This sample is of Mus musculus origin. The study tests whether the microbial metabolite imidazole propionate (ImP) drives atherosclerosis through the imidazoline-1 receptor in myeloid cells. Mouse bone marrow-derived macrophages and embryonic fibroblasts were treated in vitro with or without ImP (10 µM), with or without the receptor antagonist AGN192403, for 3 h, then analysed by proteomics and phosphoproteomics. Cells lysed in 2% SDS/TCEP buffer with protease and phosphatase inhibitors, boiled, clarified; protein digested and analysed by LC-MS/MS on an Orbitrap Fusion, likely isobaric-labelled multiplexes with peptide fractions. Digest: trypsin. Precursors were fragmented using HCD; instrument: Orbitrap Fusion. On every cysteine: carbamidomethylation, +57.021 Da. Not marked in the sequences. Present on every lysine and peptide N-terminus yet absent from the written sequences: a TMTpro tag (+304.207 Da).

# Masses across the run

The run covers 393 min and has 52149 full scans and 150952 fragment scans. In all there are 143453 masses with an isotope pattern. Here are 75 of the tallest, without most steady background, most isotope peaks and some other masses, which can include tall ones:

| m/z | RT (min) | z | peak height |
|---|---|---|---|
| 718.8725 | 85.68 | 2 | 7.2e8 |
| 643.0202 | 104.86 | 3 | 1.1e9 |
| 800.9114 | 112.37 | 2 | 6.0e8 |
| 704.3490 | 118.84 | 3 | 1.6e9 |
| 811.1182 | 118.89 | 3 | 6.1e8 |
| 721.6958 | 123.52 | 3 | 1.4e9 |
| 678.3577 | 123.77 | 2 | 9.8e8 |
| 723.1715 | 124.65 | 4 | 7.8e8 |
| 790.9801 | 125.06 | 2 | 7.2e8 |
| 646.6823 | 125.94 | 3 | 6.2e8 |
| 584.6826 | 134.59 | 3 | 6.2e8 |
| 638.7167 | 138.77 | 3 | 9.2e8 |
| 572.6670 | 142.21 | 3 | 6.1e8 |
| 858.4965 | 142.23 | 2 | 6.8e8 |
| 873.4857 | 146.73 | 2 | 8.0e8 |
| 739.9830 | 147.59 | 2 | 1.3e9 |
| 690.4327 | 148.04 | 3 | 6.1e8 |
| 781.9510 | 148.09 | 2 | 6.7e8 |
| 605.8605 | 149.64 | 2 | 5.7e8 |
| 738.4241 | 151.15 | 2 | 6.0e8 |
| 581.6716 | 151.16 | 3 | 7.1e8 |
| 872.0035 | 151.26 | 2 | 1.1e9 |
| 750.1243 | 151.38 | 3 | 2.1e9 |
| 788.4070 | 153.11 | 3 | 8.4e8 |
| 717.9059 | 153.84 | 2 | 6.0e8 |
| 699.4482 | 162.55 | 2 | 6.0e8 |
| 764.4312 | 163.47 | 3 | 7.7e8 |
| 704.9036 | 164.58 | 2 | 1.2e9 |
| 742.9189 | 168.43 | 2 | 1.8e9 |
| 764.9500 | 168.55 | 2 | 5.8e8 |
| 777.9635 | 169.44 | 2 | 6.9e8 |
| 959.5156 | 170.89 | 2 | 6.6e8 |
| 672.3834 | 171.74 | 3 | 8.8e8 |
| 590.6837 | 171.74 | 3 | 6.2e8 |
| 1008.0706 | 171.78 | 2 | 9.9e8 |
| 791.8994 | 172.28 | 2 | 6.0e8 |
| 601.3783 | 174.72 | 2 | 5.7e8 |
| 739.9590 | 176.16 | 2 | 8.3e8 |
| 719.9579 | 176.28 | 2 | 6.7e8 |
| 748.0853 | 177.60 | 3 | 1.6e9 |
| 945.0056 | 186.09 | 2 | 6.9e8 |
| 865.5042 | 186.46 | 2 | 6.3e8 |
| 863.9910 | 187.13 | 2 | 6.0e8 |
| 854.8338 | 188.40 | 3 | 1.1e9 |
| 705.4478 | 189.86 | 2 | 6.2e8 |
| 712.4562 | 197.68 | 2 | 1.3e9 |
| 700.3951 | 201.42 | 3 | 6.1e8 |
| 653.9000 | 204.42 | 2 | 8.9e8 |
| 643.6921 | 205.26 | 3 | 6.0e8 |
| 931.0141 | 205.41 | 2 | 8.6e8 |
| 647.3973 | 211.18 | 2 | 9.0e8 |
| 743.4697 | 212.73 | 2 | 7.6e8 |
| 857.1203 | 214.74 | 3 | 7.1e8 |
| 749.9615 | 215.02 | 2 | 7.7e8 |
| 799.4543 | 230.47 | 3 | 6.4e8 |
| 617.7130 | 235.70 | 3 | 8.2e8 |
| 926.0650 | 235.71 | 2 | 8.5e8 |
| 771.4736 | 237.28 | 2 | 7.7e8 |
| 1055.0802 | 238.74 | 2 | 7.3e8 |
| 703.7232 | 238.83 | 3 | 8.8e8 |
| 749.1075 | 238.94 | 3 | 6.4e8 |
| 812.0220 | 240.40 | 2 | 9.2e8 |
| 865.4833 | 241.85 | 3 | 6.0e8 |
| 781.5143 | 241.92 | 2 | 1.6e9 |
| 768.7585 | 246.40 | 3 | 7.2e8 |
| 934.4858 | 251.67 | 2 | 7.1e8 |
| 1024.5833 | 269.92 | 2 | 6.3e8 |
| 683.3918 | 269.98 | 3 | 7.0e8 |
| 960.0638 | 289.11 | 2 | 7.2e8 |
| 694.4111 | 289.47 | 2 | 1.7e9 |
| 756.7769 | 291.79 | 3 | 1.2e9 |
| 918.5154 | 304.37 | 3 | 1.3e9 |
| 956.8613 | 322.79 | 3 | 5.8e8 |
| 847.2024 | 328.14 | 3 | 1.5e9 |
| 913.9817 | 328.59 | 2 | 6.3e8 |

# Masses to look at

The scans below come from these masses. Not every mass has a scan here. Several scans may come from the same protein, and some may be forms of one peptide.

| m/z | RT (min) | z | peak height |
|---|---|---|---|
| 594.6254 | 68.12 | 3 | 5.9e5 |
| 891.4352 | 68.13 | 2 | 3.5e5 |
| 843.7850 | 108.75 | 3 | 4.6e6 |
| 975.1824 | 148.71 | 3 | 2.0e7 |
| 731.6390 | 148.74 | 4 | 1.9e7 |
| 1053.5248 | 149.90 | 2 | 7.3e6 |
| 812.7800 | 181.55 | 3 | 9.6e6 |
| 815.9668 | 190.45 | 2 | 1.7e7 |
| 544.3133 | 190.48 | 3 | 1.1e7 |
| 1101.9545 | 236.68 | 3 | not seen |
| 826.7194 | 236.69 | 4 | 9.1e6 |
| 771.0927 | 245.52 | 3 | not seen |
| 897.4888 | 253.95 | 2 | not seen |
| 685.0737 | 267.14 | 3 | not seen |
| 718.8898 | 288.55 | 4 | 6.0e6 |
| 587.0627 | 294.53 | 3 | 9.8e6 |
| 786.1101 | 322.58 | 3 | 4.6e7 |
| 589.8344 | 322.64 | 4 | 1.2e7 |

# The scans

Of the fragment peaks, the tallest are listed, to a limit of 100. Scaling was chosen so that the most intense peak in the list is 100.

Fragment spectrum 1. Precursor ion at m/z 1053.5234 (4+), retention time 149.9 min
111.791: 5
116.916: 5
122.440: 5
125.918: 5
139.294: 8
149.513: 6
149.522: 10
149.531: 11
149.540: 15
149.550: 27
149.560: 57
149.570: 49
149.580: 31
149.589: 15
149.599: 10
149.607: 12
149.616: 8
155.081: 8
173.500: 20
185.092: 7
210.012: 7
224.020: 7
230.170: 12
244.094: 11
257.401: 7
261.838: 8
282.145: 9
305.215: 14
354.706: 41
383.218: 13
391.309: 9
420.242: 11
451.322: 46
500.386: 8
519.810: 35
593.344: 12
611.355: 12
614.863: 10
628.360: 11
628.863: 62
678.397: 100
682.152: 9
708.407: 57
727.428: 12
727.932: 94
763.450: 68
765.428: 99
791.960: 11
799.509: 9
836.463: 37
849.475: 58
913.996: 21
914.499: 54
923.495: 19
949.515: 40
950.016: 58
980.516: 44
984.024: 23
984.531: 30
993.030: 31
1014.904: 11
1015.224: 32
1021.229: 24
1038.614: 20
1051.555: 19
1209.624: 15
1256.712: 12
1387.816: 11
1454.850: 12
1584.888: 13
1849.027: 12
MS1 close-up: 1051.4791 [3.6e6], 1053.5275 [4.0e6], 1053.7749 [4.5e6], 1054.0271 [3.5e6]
Shortlist:
1. DKADFAVVAGDEASPTTGGSSGENEGTAGSAGPCK as its M+1 isotope: 0.90
2. DKADFAVVAGDEASPTTGGSSGEN(deam)EGTAGSAGPCK: 0.05
From: DNA ligase 3 (Lig3, P97386)
Fragment annotation for the first candidate: 155.081: GP internal, 185.092: SP internal, 244.094: EN internal, 305.215: intact tag, 354.706: y3++, 383.218: y4++, 420.242: b1, 451.322: y1, 519.810: b4++, 593.344: b5++, 611.355: y2, 628.863: b6++, 678.397: b7++, 708.407: y3, 727.932: b8++, 763.450: b9++, 765.428: y4, 791.960: b10++, 836.463: y5, 849.475: b11++, 913.996: b12++, 914.499: b12++ isotope, 923.495: y6, 949.515: b13++, 950.016: b13++ isotope, 980.516: y7, 984.024: b14-H2O++, 984.531: b14-H2O++ isotope, 993.030: b14++, 1038.614: b4, 1051.555: y8, 1209.624: y10, 1256.712: b6, 1454.850: b8

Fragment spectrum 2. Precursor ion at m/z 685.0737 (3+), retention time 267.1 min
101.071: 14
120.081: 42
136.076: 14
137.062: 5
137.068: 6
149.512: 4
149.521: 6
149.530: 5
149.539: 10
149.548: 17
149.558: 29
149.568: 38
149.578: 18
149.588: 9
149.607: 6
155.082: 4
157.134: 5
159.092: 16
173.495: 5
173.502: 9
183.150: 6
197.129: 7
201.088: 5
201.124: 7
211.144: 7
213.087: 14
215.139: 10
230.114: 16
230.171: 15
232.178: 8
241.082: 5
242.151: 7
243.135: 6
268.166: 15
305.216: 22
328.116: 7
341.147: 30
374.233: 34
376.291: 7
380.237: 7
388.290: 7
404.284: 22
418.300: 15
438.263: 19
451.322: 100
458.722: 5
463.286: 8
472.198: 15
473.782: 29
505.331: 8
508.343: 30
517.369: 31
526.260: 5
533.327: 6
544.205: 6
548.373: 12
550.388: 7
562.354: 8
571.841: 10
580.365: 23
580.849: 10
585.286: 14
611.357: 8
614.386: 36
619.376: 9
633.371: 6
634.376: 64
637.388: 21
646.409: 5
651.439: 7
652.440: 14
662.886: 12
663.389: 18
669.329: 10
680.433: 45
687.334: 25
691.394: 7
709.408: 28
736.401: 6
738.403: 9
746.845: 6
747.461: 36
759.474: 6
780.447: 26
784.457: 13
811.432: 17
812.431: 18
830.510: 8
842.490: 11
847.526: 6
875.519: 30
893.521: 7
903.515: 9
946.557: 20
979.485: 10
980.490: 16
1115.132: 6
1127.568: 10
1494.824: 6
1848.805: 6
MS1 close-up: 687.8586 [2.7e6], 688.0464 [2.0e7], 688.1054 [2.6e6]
Shortlist:
1. LSEIQALTLAEEK: 0.99
From: Protein arginine methyltransferase NDUFAF7, mitochondrial (Ndufaf7, Q9CWG8)
Fragment annotation: 101.071: Q immonium, 305.216: intact tag, 418.300: b1, 438.263: y5-H2O++, 451.322: y1, 505.331: b2, 562.354: y2-H2O, 580.365: y2, 580.849: y8-H2O++, 634.376: b3, 691.394: y3-H2O, 709.408: y3, 747.461: b4, 780.447: y4, 847.526: a5, 875.519: b5, 946.557: b6

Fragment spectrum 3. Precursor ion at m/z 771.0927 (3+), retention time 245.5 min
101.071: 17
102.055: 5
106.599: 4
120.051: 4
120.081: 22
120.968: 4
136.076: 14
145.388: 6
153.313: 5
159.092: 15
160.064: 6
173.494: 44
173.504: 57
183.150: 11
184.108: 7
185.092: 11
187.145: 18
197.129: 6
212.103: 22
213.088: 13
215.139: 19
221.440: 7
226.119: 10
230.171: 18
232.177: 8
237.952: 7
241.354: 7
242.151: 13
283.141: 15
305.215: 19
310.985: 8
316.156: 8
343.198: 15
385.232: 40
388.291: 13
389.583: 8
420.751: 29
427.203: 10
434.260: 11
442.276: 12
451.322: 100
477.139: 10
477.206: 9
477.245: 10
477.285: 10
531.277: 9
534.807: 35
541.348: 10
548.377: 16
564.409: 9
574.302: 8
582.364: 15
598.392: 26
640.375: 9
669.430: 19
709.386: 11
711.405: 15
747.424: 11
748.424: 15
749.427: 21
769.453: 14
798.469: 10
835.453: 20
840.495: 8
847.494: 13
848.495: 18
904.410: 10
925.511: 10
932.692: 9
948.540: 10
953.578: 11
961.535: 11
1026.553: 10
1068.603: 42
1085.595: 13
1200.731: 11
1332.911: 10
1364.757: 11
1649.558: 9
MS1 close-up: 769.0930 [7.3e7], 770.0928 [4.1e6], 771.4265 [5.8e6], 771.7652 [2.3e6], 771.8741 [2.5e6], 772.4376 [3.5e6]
Shortlist:
1. HVLDALDPNAYEAFK: 0.99
From: DNA ligase 3 (Lig3, P97386)
Fragment annotation: 102.055: E immonium, 120.081: F immonium, 136.076: Y immonium, 283.141: PNA internal, 305.215: intact tag, 385.232: b4++, 420.751: b5++, 442.276: b1, 451.322: y1, 534.807: b7++, 541.348: b2, 598.392: y2, 669.430: y3, 769.453: b4, 798.469: y4, 840.495: b5, 953.578: b6, 961.535: y5, 1068.603: b7
Looks chimeric with: LDSSQLPLQTGLDVPATPR, 3+, precursor 771.43. Ions: 835.453: b5, 925.511: y9, 948.540: b6, 1364.757: y13

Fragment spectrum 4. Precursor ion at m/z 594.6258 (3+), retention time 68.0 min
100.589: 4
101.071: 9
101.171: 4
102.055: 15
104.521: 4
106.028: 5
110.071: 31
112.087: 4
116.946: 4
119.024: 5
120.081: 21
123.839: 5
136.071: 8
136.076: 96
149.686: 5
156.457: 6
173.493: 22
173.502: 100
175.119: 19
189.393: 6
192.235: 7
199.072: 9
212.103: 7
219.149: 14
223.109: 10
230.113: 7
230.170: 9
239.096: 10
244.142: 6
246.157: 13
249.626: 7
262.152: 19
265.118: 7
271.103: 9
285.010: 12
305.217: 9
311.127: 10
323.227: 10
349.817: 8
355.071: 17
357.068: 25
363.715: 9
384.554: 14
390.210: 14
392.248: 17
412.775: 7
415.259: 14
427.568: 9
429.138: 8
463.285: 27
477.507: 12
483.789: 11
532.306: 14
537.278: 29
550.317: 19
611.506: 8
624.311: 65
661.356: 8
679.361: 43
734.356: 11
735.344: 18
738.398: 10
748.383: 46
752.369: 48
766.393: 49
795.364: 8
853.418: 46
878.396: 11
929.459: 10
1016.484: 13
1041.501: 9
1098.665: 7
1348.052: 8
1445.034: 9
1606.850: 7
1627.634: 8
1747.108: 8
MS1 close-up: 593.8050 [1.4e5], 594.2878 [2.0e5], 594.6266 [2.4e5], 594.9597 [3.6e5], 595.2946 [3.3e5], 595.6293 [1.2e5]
Shortlist:
1. SASESYTQSFQSR: 0.99
From: Phosphatidylinositol 4-kinase type 2-alpha (Pi4k2a, Q2TBE6)
Fragment annotation: 101.071: Q immonium, 102.055: E immonium, 112.087: R-NH3 immonium, 120.081: F immonium, 136.076: Y immonium, 175.119: y1, 212.103: TQ-H2O internal, 230.113: TQ internal, 244.142: y2-H2O, 262.152: y2, 265.118: YT internal, 305.217: intact tag, 390.210: y3, 392.248: b1, 463.285: b2, 532.306: b3-H2O, 537.278: y4, 550.317: b3, 624.311: y5, 661.356: b4-H2O, 679.361: b4, 734.356: y6-H2O, 735.344: y6-NH3, 738.398: a5, 748.383: b5-H2O, 752.369: y6, 766.393: b5, 853.418: y7, 929.459: b6, 1016.484: y8

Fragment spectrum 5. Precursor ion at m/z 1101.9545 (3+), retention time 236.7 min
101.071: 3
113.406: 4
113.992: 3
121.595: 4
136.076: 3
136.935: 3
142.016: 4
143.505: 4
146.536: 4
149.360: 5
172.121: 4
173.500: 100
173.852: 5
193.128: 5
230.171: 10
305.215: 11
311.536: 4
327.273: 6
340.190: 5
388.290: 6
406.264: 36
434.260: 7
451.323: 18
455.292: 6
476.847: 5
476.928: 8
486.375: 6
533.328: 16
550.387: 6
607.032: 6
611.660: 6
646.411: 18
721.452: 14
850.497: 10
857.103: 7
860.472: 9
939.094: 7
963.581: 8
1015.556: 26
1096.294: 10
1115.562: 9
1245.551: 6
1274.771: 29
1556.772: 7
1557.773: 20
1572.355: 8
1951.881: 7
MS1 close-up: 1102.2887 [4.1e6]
Shortlist:
1. TPEIDSYSTEGLKPTLLEGNVK: 0.90
From: ATP-dependent translocase ABCB1 (Abcb1b, P06795)
Fragment annotation: 136.076: Y immonium, 305.215: intact tag, 340.190: PEI internal, 406.264: b1, 451.323: y1, 550.387: y2, 721.452: y4, 850.497: y5, 860.472: b5, 939.094: y12++, 963.581: y6, 1015.556: b13++, 1096.294: prec-NH3+++, 1274.771: y9

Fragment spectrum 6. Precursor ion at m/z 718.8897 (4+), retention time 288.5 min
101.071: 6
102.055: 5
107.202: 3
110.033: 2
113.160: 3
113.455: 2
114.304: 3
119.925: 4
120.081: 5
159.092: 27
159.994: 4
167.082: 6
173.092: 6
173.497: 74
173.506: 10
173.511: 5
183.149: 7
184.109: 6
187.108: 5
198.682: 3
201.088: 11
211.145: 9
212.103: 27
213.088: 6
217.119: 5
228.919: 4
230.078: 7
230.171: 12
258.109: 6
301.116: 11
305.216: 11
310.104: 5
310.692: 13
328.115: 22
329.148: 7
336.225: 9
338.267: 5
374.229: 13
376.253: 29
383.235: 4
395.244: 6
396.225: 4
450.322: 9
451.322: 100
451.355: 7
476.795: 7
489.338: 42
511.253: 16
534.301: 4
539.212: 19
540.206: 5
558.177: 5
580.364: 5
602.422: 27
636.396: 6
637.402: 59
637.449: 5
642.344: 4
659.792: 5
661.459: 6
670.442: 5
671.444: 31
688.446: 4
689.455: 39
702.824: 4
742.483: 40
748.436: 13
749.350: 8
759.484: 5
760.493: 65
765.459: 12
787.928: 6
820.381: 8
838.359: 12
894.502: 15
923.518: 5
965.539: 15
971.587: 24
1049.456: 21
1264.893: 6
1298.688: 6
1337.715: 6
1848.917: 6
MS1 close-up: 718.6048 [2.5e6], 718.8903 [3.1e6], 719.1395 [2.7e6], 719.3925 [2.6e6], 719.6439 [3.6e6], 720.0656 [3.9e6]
Shortlist:
1. ALLSAPNPDDPLANDVAEQWK: 0.99
From: Ubiquitin-conjugating enzyme E2 N (Ube2n, P61089)
Fragment annotation: 101.071: Q immonium, 102.055: E immonium, 159.092: W immonium, 173.092: AE-CO internal, 183.149: PL-CO internal, 184.109: PN-CO internal, 201.088: AE internal, 211.145: PL internal, 212.103: PN internal, 213.088: PD internal, 230.078: ND internal, 258.109: EQ internal, 301.116: AND internal, 305.216: intact tag, 310.692: y2-NH3++, 328.115: PDD internal, 329.148: NDV internal, 376.253: b1, 383.235: y3++, 396.225: PLAN internal, 451.322: y1, 489.338: b2, 511.253: PLAND internal, 539.212: PNPDD internal, 602.422: b3, 637.402: y2, 661.459: a4, 671.444: b4-H2O, 689.455: b4, 742.483: b5-H2O, 748.436: y3-NH3, 760.493: b5, 765.459: y3, 787.928: y11++, 894.502: y4, 965.539: y5, 971.587: b7, 1298.688: b10

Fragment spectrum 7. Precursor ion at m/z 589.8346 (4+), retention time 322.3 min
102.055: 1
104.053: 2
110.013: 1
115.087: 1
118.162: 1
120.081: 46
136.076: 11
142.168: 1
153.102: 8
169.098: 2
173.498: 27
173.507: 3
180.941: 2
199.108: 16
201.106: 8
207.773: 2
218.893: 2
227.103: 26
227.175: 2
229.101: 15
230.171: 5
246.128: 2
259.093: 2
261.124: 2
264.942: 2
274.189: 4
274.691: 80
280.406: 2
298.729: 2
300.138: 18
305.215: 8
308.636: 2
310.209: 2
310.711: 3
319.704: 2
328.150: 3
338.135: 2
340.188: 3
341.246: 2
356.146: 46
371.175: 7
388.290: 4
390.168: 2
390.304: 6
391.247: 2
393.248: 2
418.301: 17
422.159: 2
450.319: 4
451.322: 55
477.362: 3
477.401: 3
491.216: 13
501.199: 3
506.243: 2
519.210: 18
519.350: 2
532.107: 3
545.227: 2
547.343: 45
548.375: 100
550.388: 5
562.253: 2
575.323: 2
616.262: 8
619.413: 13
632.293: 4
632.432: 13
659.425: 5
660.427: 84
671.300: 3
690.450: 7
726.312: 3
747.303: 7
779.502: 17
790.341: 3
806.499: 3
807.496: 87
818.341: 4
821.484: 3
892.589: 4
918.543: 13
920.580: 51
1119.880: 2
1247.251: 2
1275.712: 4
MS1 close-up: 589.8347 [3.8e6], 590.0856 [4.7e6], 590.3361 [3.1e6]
Shortlist:
1. LELFLPEEYPMAAPK: 0.99
From: Ubiquitin-conjugating enzyme E2 N (Ube2n, P61089)
Fragment annotation: 102.055: E immonium, 104.053: M immonium, 120.081: F immonium, 136.076: Y immonium, 169.098: AP internal, 199.108: PE-CO internal, 201.106: PM-CO internal, 227.103: PE internal, 229.101: PM internal, 259.093: EE internal, 261.124: YP internal, 274.691: y2++, 300.138: PMA internal, 305.215: intact tag, 310.209: y3++, 338.135: PEE-H2O internal, 340.188: LPE internal, 356.146: PEE internal, 371.175: PMAA internal, 390.168: EYP internal, 390.304: a1, 418.301: b1, 422.159: EEY internal, 451.322: y1, 519.210: PEEY internal, 519.350: a2, 547.343: b2, 548.375: y2, 616.262: PEEYP internal, 619.413: y3, 632.432: a3, 660.427: b3, 690.450: y4, 747.303: PEEYPM internal, 779.502: a4, 807.496: b4, 821.484: y5, 892.589: a5, 918.543: y6, 920.580: b5, 1275.712: b8

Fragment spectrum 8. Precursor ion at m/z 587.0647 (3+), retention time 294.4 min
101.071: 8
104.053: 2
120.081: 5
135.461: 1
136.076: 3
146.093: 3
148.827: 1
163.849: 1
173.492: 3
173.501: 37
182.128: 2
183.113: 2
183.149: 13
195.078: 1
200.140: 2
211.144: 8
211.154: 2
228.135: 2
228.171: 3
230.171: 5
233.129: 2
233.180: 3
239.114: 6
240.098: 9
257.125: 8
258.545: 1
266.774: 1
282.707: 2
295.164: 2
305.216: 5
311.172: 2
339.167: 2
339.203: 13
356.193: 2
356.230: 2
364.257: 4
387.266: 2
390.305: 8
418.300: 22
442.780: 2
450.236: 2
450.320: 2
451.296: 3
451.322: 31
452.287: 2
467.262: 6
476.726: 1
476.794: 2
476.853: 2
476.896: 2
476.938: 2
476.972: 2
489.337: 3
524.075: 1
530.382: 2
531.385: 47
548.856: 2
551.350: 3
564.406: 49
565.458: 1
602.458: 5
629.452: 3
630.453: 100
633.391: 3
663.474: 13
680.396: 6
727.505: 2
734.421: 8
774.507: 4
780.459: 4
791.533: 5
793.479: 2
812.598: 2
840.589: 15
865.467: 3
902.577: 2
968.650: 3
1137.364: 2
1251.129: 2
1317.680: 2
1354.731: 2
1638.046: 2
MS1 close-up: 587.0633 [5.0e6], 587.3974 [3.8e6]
Shortlist:
1. ILVPIQQVLK: 0.99
From: Heat shock 70 kDa protein 13 (Hspa13, Q8BM72)
Fragment annotation: 101.071: Q immonium, 183.149: PI-CO internal, 200.140: QV-CO internal, 211.144: PI internal, 228.135: QV internal, 257.125: QQ internal, 282.707: y2++, 305.216: intact tag, 339.203: PIQ internal, 356.193: QQV internal, 390.305: a1, 418.300: b1, 451.322: y1, 467.262: PIQQ internal, 531.385: b2, 564.406: y2, 602.458: a3, 630.453: b3, 663.474: y3, 727.505: b4, 774.507: y4-NH3, 791.533: y4, 812.598: a5, 840.589: b5, 968.650: b6

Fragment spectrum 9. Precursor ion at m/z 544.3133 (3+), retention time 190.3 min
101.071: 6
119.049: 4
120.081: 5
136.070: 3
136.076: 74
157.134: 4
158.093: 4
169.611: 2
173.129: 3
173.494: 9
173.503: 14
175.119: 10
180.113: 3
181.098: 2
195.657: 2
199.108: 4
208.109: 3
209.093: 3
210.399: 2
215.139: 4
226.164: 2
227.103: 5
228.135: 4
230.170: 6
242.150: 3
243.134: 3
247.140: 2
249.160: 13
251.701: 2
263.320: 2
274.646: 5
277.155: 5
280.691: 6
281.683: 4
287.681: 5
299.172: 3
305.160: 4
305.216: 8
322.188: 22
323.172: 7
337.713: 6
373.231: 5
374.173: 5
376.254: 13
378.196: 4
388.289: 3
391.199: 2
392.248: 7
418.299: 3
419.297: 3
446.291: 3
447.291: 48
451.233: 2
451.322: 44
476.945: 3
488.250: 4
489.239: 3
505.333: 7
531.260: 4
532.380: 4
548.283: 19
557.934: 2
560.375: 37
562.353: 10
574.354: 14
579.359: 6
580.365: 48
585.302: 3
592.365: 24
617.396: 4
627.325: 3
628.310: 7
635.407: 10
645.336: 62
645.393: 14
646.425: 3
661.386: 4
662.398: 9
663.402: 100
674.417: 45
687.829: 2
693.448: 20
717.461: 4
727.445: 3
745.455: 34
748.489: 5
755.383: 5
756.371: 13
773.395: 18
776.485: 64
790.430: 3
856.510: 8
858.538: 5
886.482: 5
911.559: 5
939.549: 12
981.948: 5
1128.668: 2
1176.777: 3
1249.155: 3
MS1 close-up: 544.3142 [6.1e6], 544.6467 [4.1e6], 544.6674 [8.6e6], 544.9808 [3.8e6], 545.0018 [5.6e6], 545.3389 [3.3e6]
Shortlist:
1. AALNALQPPEFR: 0.99
From: Vacuolar ATPase assembly integral membrane protein Vma21 (Vma21, Q78T54)
Fragment annotation: 101.071: Q immonium, 120.081: F immonium, 158.093: y1-NH3, 175.119: y1, 274.646: y4++, 299.172: ALN internal, 305.160: y2-NH3, 305.216: intact tag, 322.188: y2, 323.172: y5++, 374.173: PEF internal, 376.254: b1, 378.196: y6-H2O++, 419.297: a2, 447.291: b2, 451.233: y3, 531.260: y4-NH3, 532.380: a3, 548.283: y4, 560.375: b3, 627.325: y5-H2O, 628.310: y5-NH3, 645.336: y5, 646.425: a4, 674.417: b4, 717.461: a5, 727.445: b5-H2O, 745.455: b5, 755.383: y6-H2O, 756.371: y6-NH3, 773.395: y6, 858.538: b6, 886.482: y7
Looks chimeric with: SLSAIYLEK, 3+, precursor 544.67. Ions: 451.322: y1, 505.333: b2, 580.365: y2, 592.365: b3, 663.402: b4, 693.448: y3, 776.485: b5, 856.510: y4, 939.549: b6

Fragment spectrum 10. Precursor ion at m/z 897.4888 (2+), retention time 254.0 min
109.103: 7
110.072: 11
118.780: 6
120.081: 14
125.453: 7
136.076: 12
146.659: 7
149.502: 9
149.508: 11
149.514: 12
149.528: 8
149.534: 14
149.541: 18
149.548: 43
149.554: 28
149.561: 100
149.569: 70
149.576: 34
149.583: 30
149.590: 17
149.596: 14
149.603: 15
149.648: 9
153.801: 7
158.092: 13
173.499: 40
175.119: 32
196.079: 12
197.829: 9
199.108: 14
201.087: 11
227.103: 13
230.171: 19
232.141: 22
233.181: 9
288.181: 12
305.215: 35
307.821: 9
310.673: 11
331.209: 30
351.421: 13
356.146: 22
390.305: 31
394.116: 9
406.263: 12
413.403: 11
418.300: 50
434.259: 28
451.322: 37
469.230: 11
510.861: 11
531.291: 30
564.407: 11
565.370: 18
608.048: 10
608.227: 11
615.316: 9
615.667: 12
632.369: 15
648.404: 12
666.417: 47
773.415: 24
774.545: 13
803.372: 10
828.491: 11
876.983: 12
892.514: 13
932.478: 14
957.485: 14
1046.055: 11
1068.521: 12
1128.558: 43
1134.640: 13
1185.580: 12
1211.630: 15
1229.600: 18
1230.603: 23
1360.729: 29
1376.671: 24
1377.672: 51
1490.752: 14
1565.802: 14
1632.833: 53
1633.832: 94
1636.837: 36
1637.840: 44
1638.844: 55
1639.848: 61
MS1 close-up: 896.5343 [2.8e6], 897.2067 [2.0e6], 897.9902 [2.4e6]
Shortlist:
1. IFTPEELEAEVGR: 0.99
From: Heat shock 70 kDa protein 13 (Hspa13, Q8BM72)
Fragment annotation: 120.081: F immonium, 158.092: y1-NH3, 175.119: y1, 232.141: y2, 305.215: intact tag, 331.209: y3, 356.146: PEE internal, 390.305: a1, 418.300: b1, 469.230: PEEL internal, 531.291: y5, 565.370: b2, 648.404: b3-H2O, 666.417: b3, 773.415: y7, 892.514: b5, 1128.558: y10, 1134.640: b7, 1229.600: y11, 1230.603: y11 isotope, 1376.671: y12

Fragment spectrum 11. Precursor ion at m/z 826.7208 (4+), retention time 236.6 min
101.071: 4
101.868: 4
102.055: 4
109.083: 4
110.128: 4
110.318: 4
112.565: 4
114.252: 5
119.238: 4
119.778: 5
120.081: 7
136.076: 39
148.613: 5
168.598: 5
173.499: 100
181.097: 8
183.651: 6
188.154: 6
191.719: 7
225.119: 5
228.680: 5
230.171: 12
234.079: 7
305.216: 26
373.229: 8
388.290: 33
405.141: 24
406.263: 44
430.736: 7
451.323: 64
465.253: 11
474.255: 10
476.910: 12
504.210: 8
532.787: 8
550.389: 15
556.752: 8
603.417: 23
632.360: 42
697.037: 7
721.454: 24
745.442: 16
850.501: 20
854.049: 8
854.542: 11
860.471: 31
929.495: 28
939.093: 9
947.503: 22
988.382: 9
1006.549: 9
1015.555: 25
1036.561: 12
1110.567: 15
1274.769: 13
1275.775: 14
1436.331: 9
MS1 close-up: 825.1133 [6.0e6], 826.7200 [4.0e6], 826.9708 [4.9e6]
Same neutral mass as scan 5, in a different charge state and at about the same time. The peaks in common include scan 5's b5, b13++, y1, y2, y4, y5, y9 and y12++.
Shortlist:
1. TPEIDSYSTEGLKPTLLEGNVK: 0.99
From: ATP-dependent translocase ABCB1 (Abcb1b, P06795)
Fragment annotation: 102.055: E immonium, 136.076: Y immonium, 305.216: intact tag, 406.263: b1, 451.323: y1, 550.389: y2, 603.417: GLK internal, 632.360: b3, 721.454: y4, 745.442: b4, 850.501: y5, 860.471: b5, 929.495: b6-H2O, 939.093: y12++, 947.503: b6, 1006.549: b13-H2O++, 1015.555: b13++, 1110.567: b7, 1274.769: y9, 1275.775: y9 isotope

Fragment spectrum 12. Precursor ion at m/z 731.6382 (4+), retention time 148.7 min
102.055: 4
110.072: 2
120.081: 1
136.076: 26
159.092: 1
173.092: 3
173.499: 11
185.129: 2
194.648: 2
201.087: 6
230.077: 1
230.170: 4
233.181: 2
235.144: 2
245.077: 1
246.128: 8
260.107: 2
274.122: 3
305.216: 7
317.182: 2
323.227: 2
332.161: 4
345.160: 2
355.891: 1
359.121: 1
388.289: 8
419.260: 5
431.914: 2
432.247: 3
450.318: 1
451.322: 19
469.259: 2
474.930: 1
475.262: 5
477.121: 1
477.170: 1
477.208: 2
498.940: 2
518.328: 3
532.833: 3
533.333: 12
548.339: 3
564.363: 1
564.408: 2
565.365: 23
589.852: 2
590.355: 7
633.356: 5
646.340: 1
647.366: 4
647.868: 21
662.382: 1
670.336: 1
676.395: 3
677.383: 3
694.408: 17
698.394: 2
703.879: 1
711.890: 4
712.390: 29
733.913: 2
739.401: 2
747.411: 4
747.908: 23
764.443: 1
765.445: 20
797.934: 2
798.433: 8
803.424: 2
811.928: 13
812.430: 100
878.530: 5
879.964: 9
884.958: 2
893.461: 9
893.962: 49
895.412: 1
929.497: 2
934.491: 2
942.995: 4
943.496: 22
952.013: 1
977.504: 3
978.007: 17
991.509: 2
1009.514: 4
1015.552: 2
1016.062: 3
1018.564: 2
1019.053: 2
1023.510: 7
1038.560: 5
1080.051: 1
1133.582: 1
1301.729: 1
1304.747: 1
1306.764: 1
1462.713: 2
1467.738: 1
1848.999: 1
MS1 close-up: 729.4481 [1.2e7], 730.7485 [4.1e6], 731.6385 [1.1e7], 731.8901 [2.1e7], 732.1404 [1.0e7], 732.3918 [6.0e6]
Shortlist:
1. NVDKNDEAEYVCIAENK: 0.99
From: Neural cell adhesion molecule 1 (Ncam1, P13595)
Fragment annotation: 102.055: E immonium, 136.076: Y immonium, 173.092: EA-CO internal, 185.129: IA internal, 201.087: EA internal, 230.077: ND internal, 245.077: DE internal, 246.128: CI-CO internal, 260.107: VC internal, 274.122: CI internal, 305.216: intact tag, 345.160: CIA internal, 359.121: NDE internal, 419.260: b1, 451.322: y1, 518.328: b2, 533.333: b4++, 548.339: y2-NH3, 565.365: y2, 590.355: b5++, 633.356: b3, 647.868: b6++, 662.382: DKN internal, 676.395: y3-H2O, 677.383: y3-NH3, 694.408: y3, 703.879: b7-NH3++, 712.390: b7++, 739.401: b8-NH3++, 747.908: b8++, 765.445: y4, 803.424: b9-H2O++, 812.430: b9++, 878.530: y5, 884.958: b10-H2O++, 893.962: b10++, 934.491: b11-H2O++, 943.496: b11++, 1023.510: b12++, 1038.560: y6, 1080.051: b13++

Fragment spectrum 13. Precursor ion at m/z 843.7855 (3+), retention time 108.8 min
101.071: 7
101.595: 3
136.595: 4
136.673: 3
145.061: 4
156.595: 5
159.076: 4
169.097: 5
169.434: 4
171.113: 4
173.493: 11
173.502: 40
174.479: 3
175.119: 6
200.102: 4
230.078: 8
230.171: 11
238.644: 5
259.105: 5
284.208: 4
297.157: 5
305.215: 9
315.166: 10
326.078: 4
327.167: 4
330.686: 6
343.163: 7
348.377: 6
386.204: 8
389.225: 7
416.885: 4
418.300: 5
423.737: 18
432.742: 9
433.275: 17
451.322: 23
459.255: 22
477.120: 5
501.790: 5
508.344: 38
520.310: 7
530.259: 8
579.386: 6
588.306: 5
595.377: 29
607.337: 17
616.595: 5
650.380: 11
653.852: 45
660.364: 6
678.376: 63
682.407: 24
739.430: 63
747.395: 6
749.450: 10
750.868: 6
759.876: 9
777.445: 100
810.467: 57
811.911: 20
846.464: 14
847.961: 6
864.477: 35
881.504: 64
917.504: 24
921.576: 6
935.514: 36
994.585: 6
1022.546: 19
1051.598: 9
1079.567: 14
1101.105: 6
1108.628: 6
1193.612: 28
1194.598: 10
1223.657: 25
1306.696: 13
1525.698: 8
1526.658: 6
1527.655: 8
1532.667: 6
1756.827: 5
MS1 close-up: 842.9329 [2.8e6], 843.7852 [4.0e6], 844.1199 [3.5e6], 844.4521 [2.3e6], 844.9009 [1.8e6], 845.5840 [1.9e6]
Shortlist:
1. QSSAVSASGNLN(deam)GGIAAGSSGK: 0.90
From: Set1/Ash2 histone methyltransferase complex subunit ASH2 (Ash2l, Q91X20)
Fragment annotation: 101.071: Q immonium, 145.061: SG internal, 159.076: SA internal, 171.113: AV internal, 200.102: AAG internal, 230.078: N(deam)GG internal, 259.105: SGN internal, 305.215: intact tag, 343.163: NLN(deam) internal, 432.742: y7-NH3++, 433.275: b1, 451.322: y1, 508.344: y2, 520.310: b2, 595.377: y3, 607.337: b3, 650.380: a4, 660.364: b4-H2O, 678.376: b4, 682.407: y4, 739.430: y5, 749.450: a5, 777.445: b5, 810.467: y6, 846.464: b6-H2O, 864.477: b6, 881.504: y7, 917.504: b7-H2O, 935.514: b7, 994.585: y8, 1022.546: b8, 1079.567: b9, 1108.628: y10, 1193.612: b10, 1223.657: y11, 1306.696: b11

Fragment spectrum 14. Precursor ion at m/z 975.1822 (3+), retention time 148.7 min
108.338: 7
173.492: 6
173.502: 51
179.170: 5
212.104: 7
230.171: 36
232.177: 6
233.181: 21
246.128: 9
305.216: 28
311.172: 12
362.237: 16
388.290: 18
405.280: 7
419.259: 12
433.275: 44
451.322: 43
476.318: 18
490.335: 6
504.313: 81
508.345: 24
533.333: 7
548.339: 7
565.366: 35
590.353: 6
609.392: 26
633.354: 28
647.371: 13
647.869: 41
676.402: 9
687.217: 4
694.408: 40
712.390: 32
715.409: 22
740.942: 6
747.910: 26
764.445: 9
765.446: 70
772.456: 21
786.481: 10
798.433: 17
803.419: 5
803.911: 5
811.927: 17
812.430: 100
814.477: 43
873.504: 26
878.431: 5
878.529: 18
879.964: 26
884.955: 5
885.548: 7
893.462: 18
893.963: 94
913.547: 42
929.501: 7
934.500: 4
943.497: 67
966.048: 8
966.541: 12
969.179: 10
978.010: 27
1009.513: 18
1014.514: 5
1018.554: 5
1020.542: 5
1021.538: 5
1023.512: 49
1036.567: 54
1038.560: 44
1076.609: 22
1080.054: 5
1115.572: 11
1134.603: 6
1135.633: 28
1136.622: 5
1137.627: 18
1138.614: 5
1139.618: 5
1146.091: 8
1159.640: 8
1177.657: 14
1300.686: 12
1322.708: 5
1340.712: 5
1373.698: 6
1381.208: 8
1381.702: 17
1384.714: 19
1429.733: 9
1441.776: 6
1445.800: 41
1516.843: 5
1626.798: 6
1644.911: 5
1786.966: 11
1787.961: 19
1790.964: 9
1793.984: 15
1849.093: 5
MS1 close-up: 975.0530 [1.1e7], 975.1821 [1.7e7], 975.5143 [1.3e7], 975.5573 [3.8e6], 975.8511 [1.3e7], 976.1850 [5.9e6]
The same neutral mass as scan 12, at another charge and at about the same time. Shared peaks include scan 12's b12++, b13++, y1, y2, y3, y4, y5 and y6.
Shortlist:
1. NVDKNDEAEYVCIAENK: 0.99
From: Neural cell adhesion molecule 1 (Ncam1, P13595)
Fragment annotation: 305.216: intact tag, 419.259: b1, 451.322: y1, 490.335: a2, 533.333: b4++, 548.339: y2-NH3, 565.366: y2, 590.353: b5++, 633.354: b3, 647.869: b6++, 676.402: y3-H2O, 694.408: y3, 712.390: b7++, 747.910: b8++, 765.446: y4, 803.419: b9-H2O++, 803.911: b9-NH3++, 812.430: b9++, 878.529: y5, 884.955: b10-H2O++, 893.963: b10++, 934.500: b11-H2O++, 943.497: b11++, 969.179: prec-H2O+++, 1014.514: b12-H2O++, 1020.542: y6-H2O, 1021.538: y6-NH3, 1023.512: b12++, 1038.560: y6, 1080.054: b13++, 1115.572: b14++, 1137.627: y7, 1146.091: y14++, 1300.686: y8, 1429.733: y9
Looks chimeric with: GAAPNVVYTYTGK, 2+, precursor 975.05. Ions: 433.275: b2, 504.313: b3, 508.345: y2, 609.392: y3, 715.409: b5, 772.456: y4, 814.477: b6, 873.504: y5, 913.547: b7, 1036.567: y6, 1076.609: b8, 1135.633: y7, 1177.657: b9, 1441.776: b11, 1445.800: y10, 1516.843: y11

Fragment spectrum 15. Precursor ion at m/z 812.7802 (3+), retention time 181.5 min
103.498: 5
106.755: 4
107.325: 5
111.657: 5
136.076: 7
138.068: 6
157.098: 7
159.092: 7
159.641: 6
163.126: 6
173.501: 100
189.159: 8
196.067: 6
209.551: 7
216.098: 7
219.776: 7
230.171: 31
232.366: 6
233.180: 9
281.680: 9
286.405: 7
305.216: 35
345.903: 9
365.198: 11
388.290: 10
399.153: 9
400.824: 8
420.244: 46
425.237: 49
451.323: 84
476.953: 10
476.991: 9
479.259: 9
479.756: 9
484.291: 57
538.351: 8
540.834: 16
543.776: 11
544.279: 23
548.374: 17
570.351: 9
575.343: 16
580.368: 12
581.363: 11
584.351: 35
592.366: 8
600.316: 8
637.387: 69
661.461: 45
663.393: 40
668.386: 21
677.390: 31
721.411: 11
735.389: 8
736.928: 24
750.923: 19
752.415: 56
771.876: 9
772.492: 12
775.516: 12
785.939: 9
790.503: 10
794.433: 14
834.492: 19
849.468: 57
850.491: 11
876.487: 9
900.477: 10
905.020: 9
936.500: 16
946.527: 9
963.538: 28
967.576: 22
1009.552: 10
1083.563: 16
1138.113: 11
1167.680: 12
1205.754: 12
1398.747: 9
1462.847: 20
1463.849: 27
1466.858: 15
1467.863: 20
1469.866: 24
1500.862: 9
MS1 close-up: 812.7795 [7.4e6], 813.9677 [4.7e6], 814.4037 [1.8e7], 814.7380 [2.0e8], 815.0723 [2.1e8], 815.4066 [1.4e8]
Shortlist:
1. DKDISWFSPN(deam)GEK: 0.99
From: Neural cell adhesion molecule 1 (Ncam1, P13595)
Fragment annotation: 159.092: W immonium, 281.680: y2-H2O++, 305.216: intact tag, 399.153: PN(deam)GE internal, 420.244: b1, 425.237: y5++, 451.323: y1, 484.291: b3++, 540.834: b4++, 575.343: b5-H2O++, 580.368: y2, 584.351: b5++, 637.387: y3, 668.386: b6-H2O++, 677.390: b6++, 735.389: y10++, 750.923: b7++, 752.415: y4, 794.433: b8++, 849.468: y5, 900.477: b10++, 936.500: y6, 967.576: b3, 1083.563: y7

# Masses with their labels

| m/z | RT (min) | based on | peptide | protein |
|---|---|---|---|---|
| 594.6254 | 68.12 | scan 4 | SASESYTQSFQSR | Pi4k2a |
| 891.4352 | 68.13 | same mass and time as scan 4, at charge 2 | SASESYTQSFQSR | Pi4k2a |
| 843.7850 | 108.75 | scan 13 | QSSAVSASGNLN(deam)GGIAAGSSGK | Ash2l |
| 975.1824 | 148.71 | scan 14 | NVDKNDEAEYVCIAENK | Ncam1 |
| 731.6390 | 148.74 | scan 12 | NVDKNDEAEYVCIAENK | Ncam1 |
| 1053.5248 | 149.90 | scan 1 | DKADFAVVAGDEASPTTGGSSGENEGTAGSAGPCK as its M+1 isotope | Lig3 |
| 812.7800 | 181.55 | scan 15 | DKDISWFSPN(deam)GEK | Ncam1 |
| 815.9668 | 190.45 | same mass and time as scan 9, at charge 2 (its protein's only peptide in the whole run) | AALNALQPPEFR | Vma21 (rests on one peptide) |
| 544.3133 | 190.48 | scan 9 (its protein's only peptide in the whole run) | AALNALQPPEFR | Vma21 (rests on one peptide) |
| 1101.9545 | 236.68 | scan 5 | TPEIDSYSTEGLKPTLLEGNVK | Abcb1b |
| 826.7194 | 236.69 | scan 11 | TPEIDSYSTEGLKPTLLEGNVK | Abcb1b |
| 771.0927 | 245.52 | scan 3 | HVLDALDPNAYEAFK | Lig3 |
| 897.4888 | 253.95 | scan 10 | IFTPEELEAEVGR | Hspa13 |
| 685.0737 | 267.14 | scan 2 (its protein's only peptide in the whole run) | LSEIQALTLAEEK | Ndufaf7 (rests on one peptide) |
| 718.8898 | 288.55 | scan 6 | ALLSAPNPDDPLANDVAEQWK | Ube2n |
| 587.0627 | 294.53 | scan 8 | ILVPIQQVLK | Hspa13 |
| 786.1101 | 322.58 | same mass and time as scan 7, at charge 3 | LELFLPEEYPMAAPK | Ube2n |
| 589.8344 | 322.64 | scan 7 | LELFLPEEYPMAAPK | Ube2n |

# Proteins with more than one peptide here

- Scans 1 and 3: 2 peptides of DNA ligase 3 (Lig3, P97386). These scans cover residues 433-447 and 839-873 of its 1015 residues.
- Scans 6 and 7: 2 peptides of Ubiquitin-conjugating enzyme E2 N (Ube2n, P61089). These scans cover residues 54-68 and 110-130 of its 152 residues.
- Scans 8 and 10: 2 peptides of Heat shock 70 kDa protein 13 (Hspa13, Q8BM72). These scans cover residues 106-118 and 381-390 of its 471 residues.
- Scans 12, 14 and 15: 2 peptides of Neural cell adhesion molecule 1 (Ncam1, P13595). These scans cover residues 49-61 and 277-293 of its 1115 residues.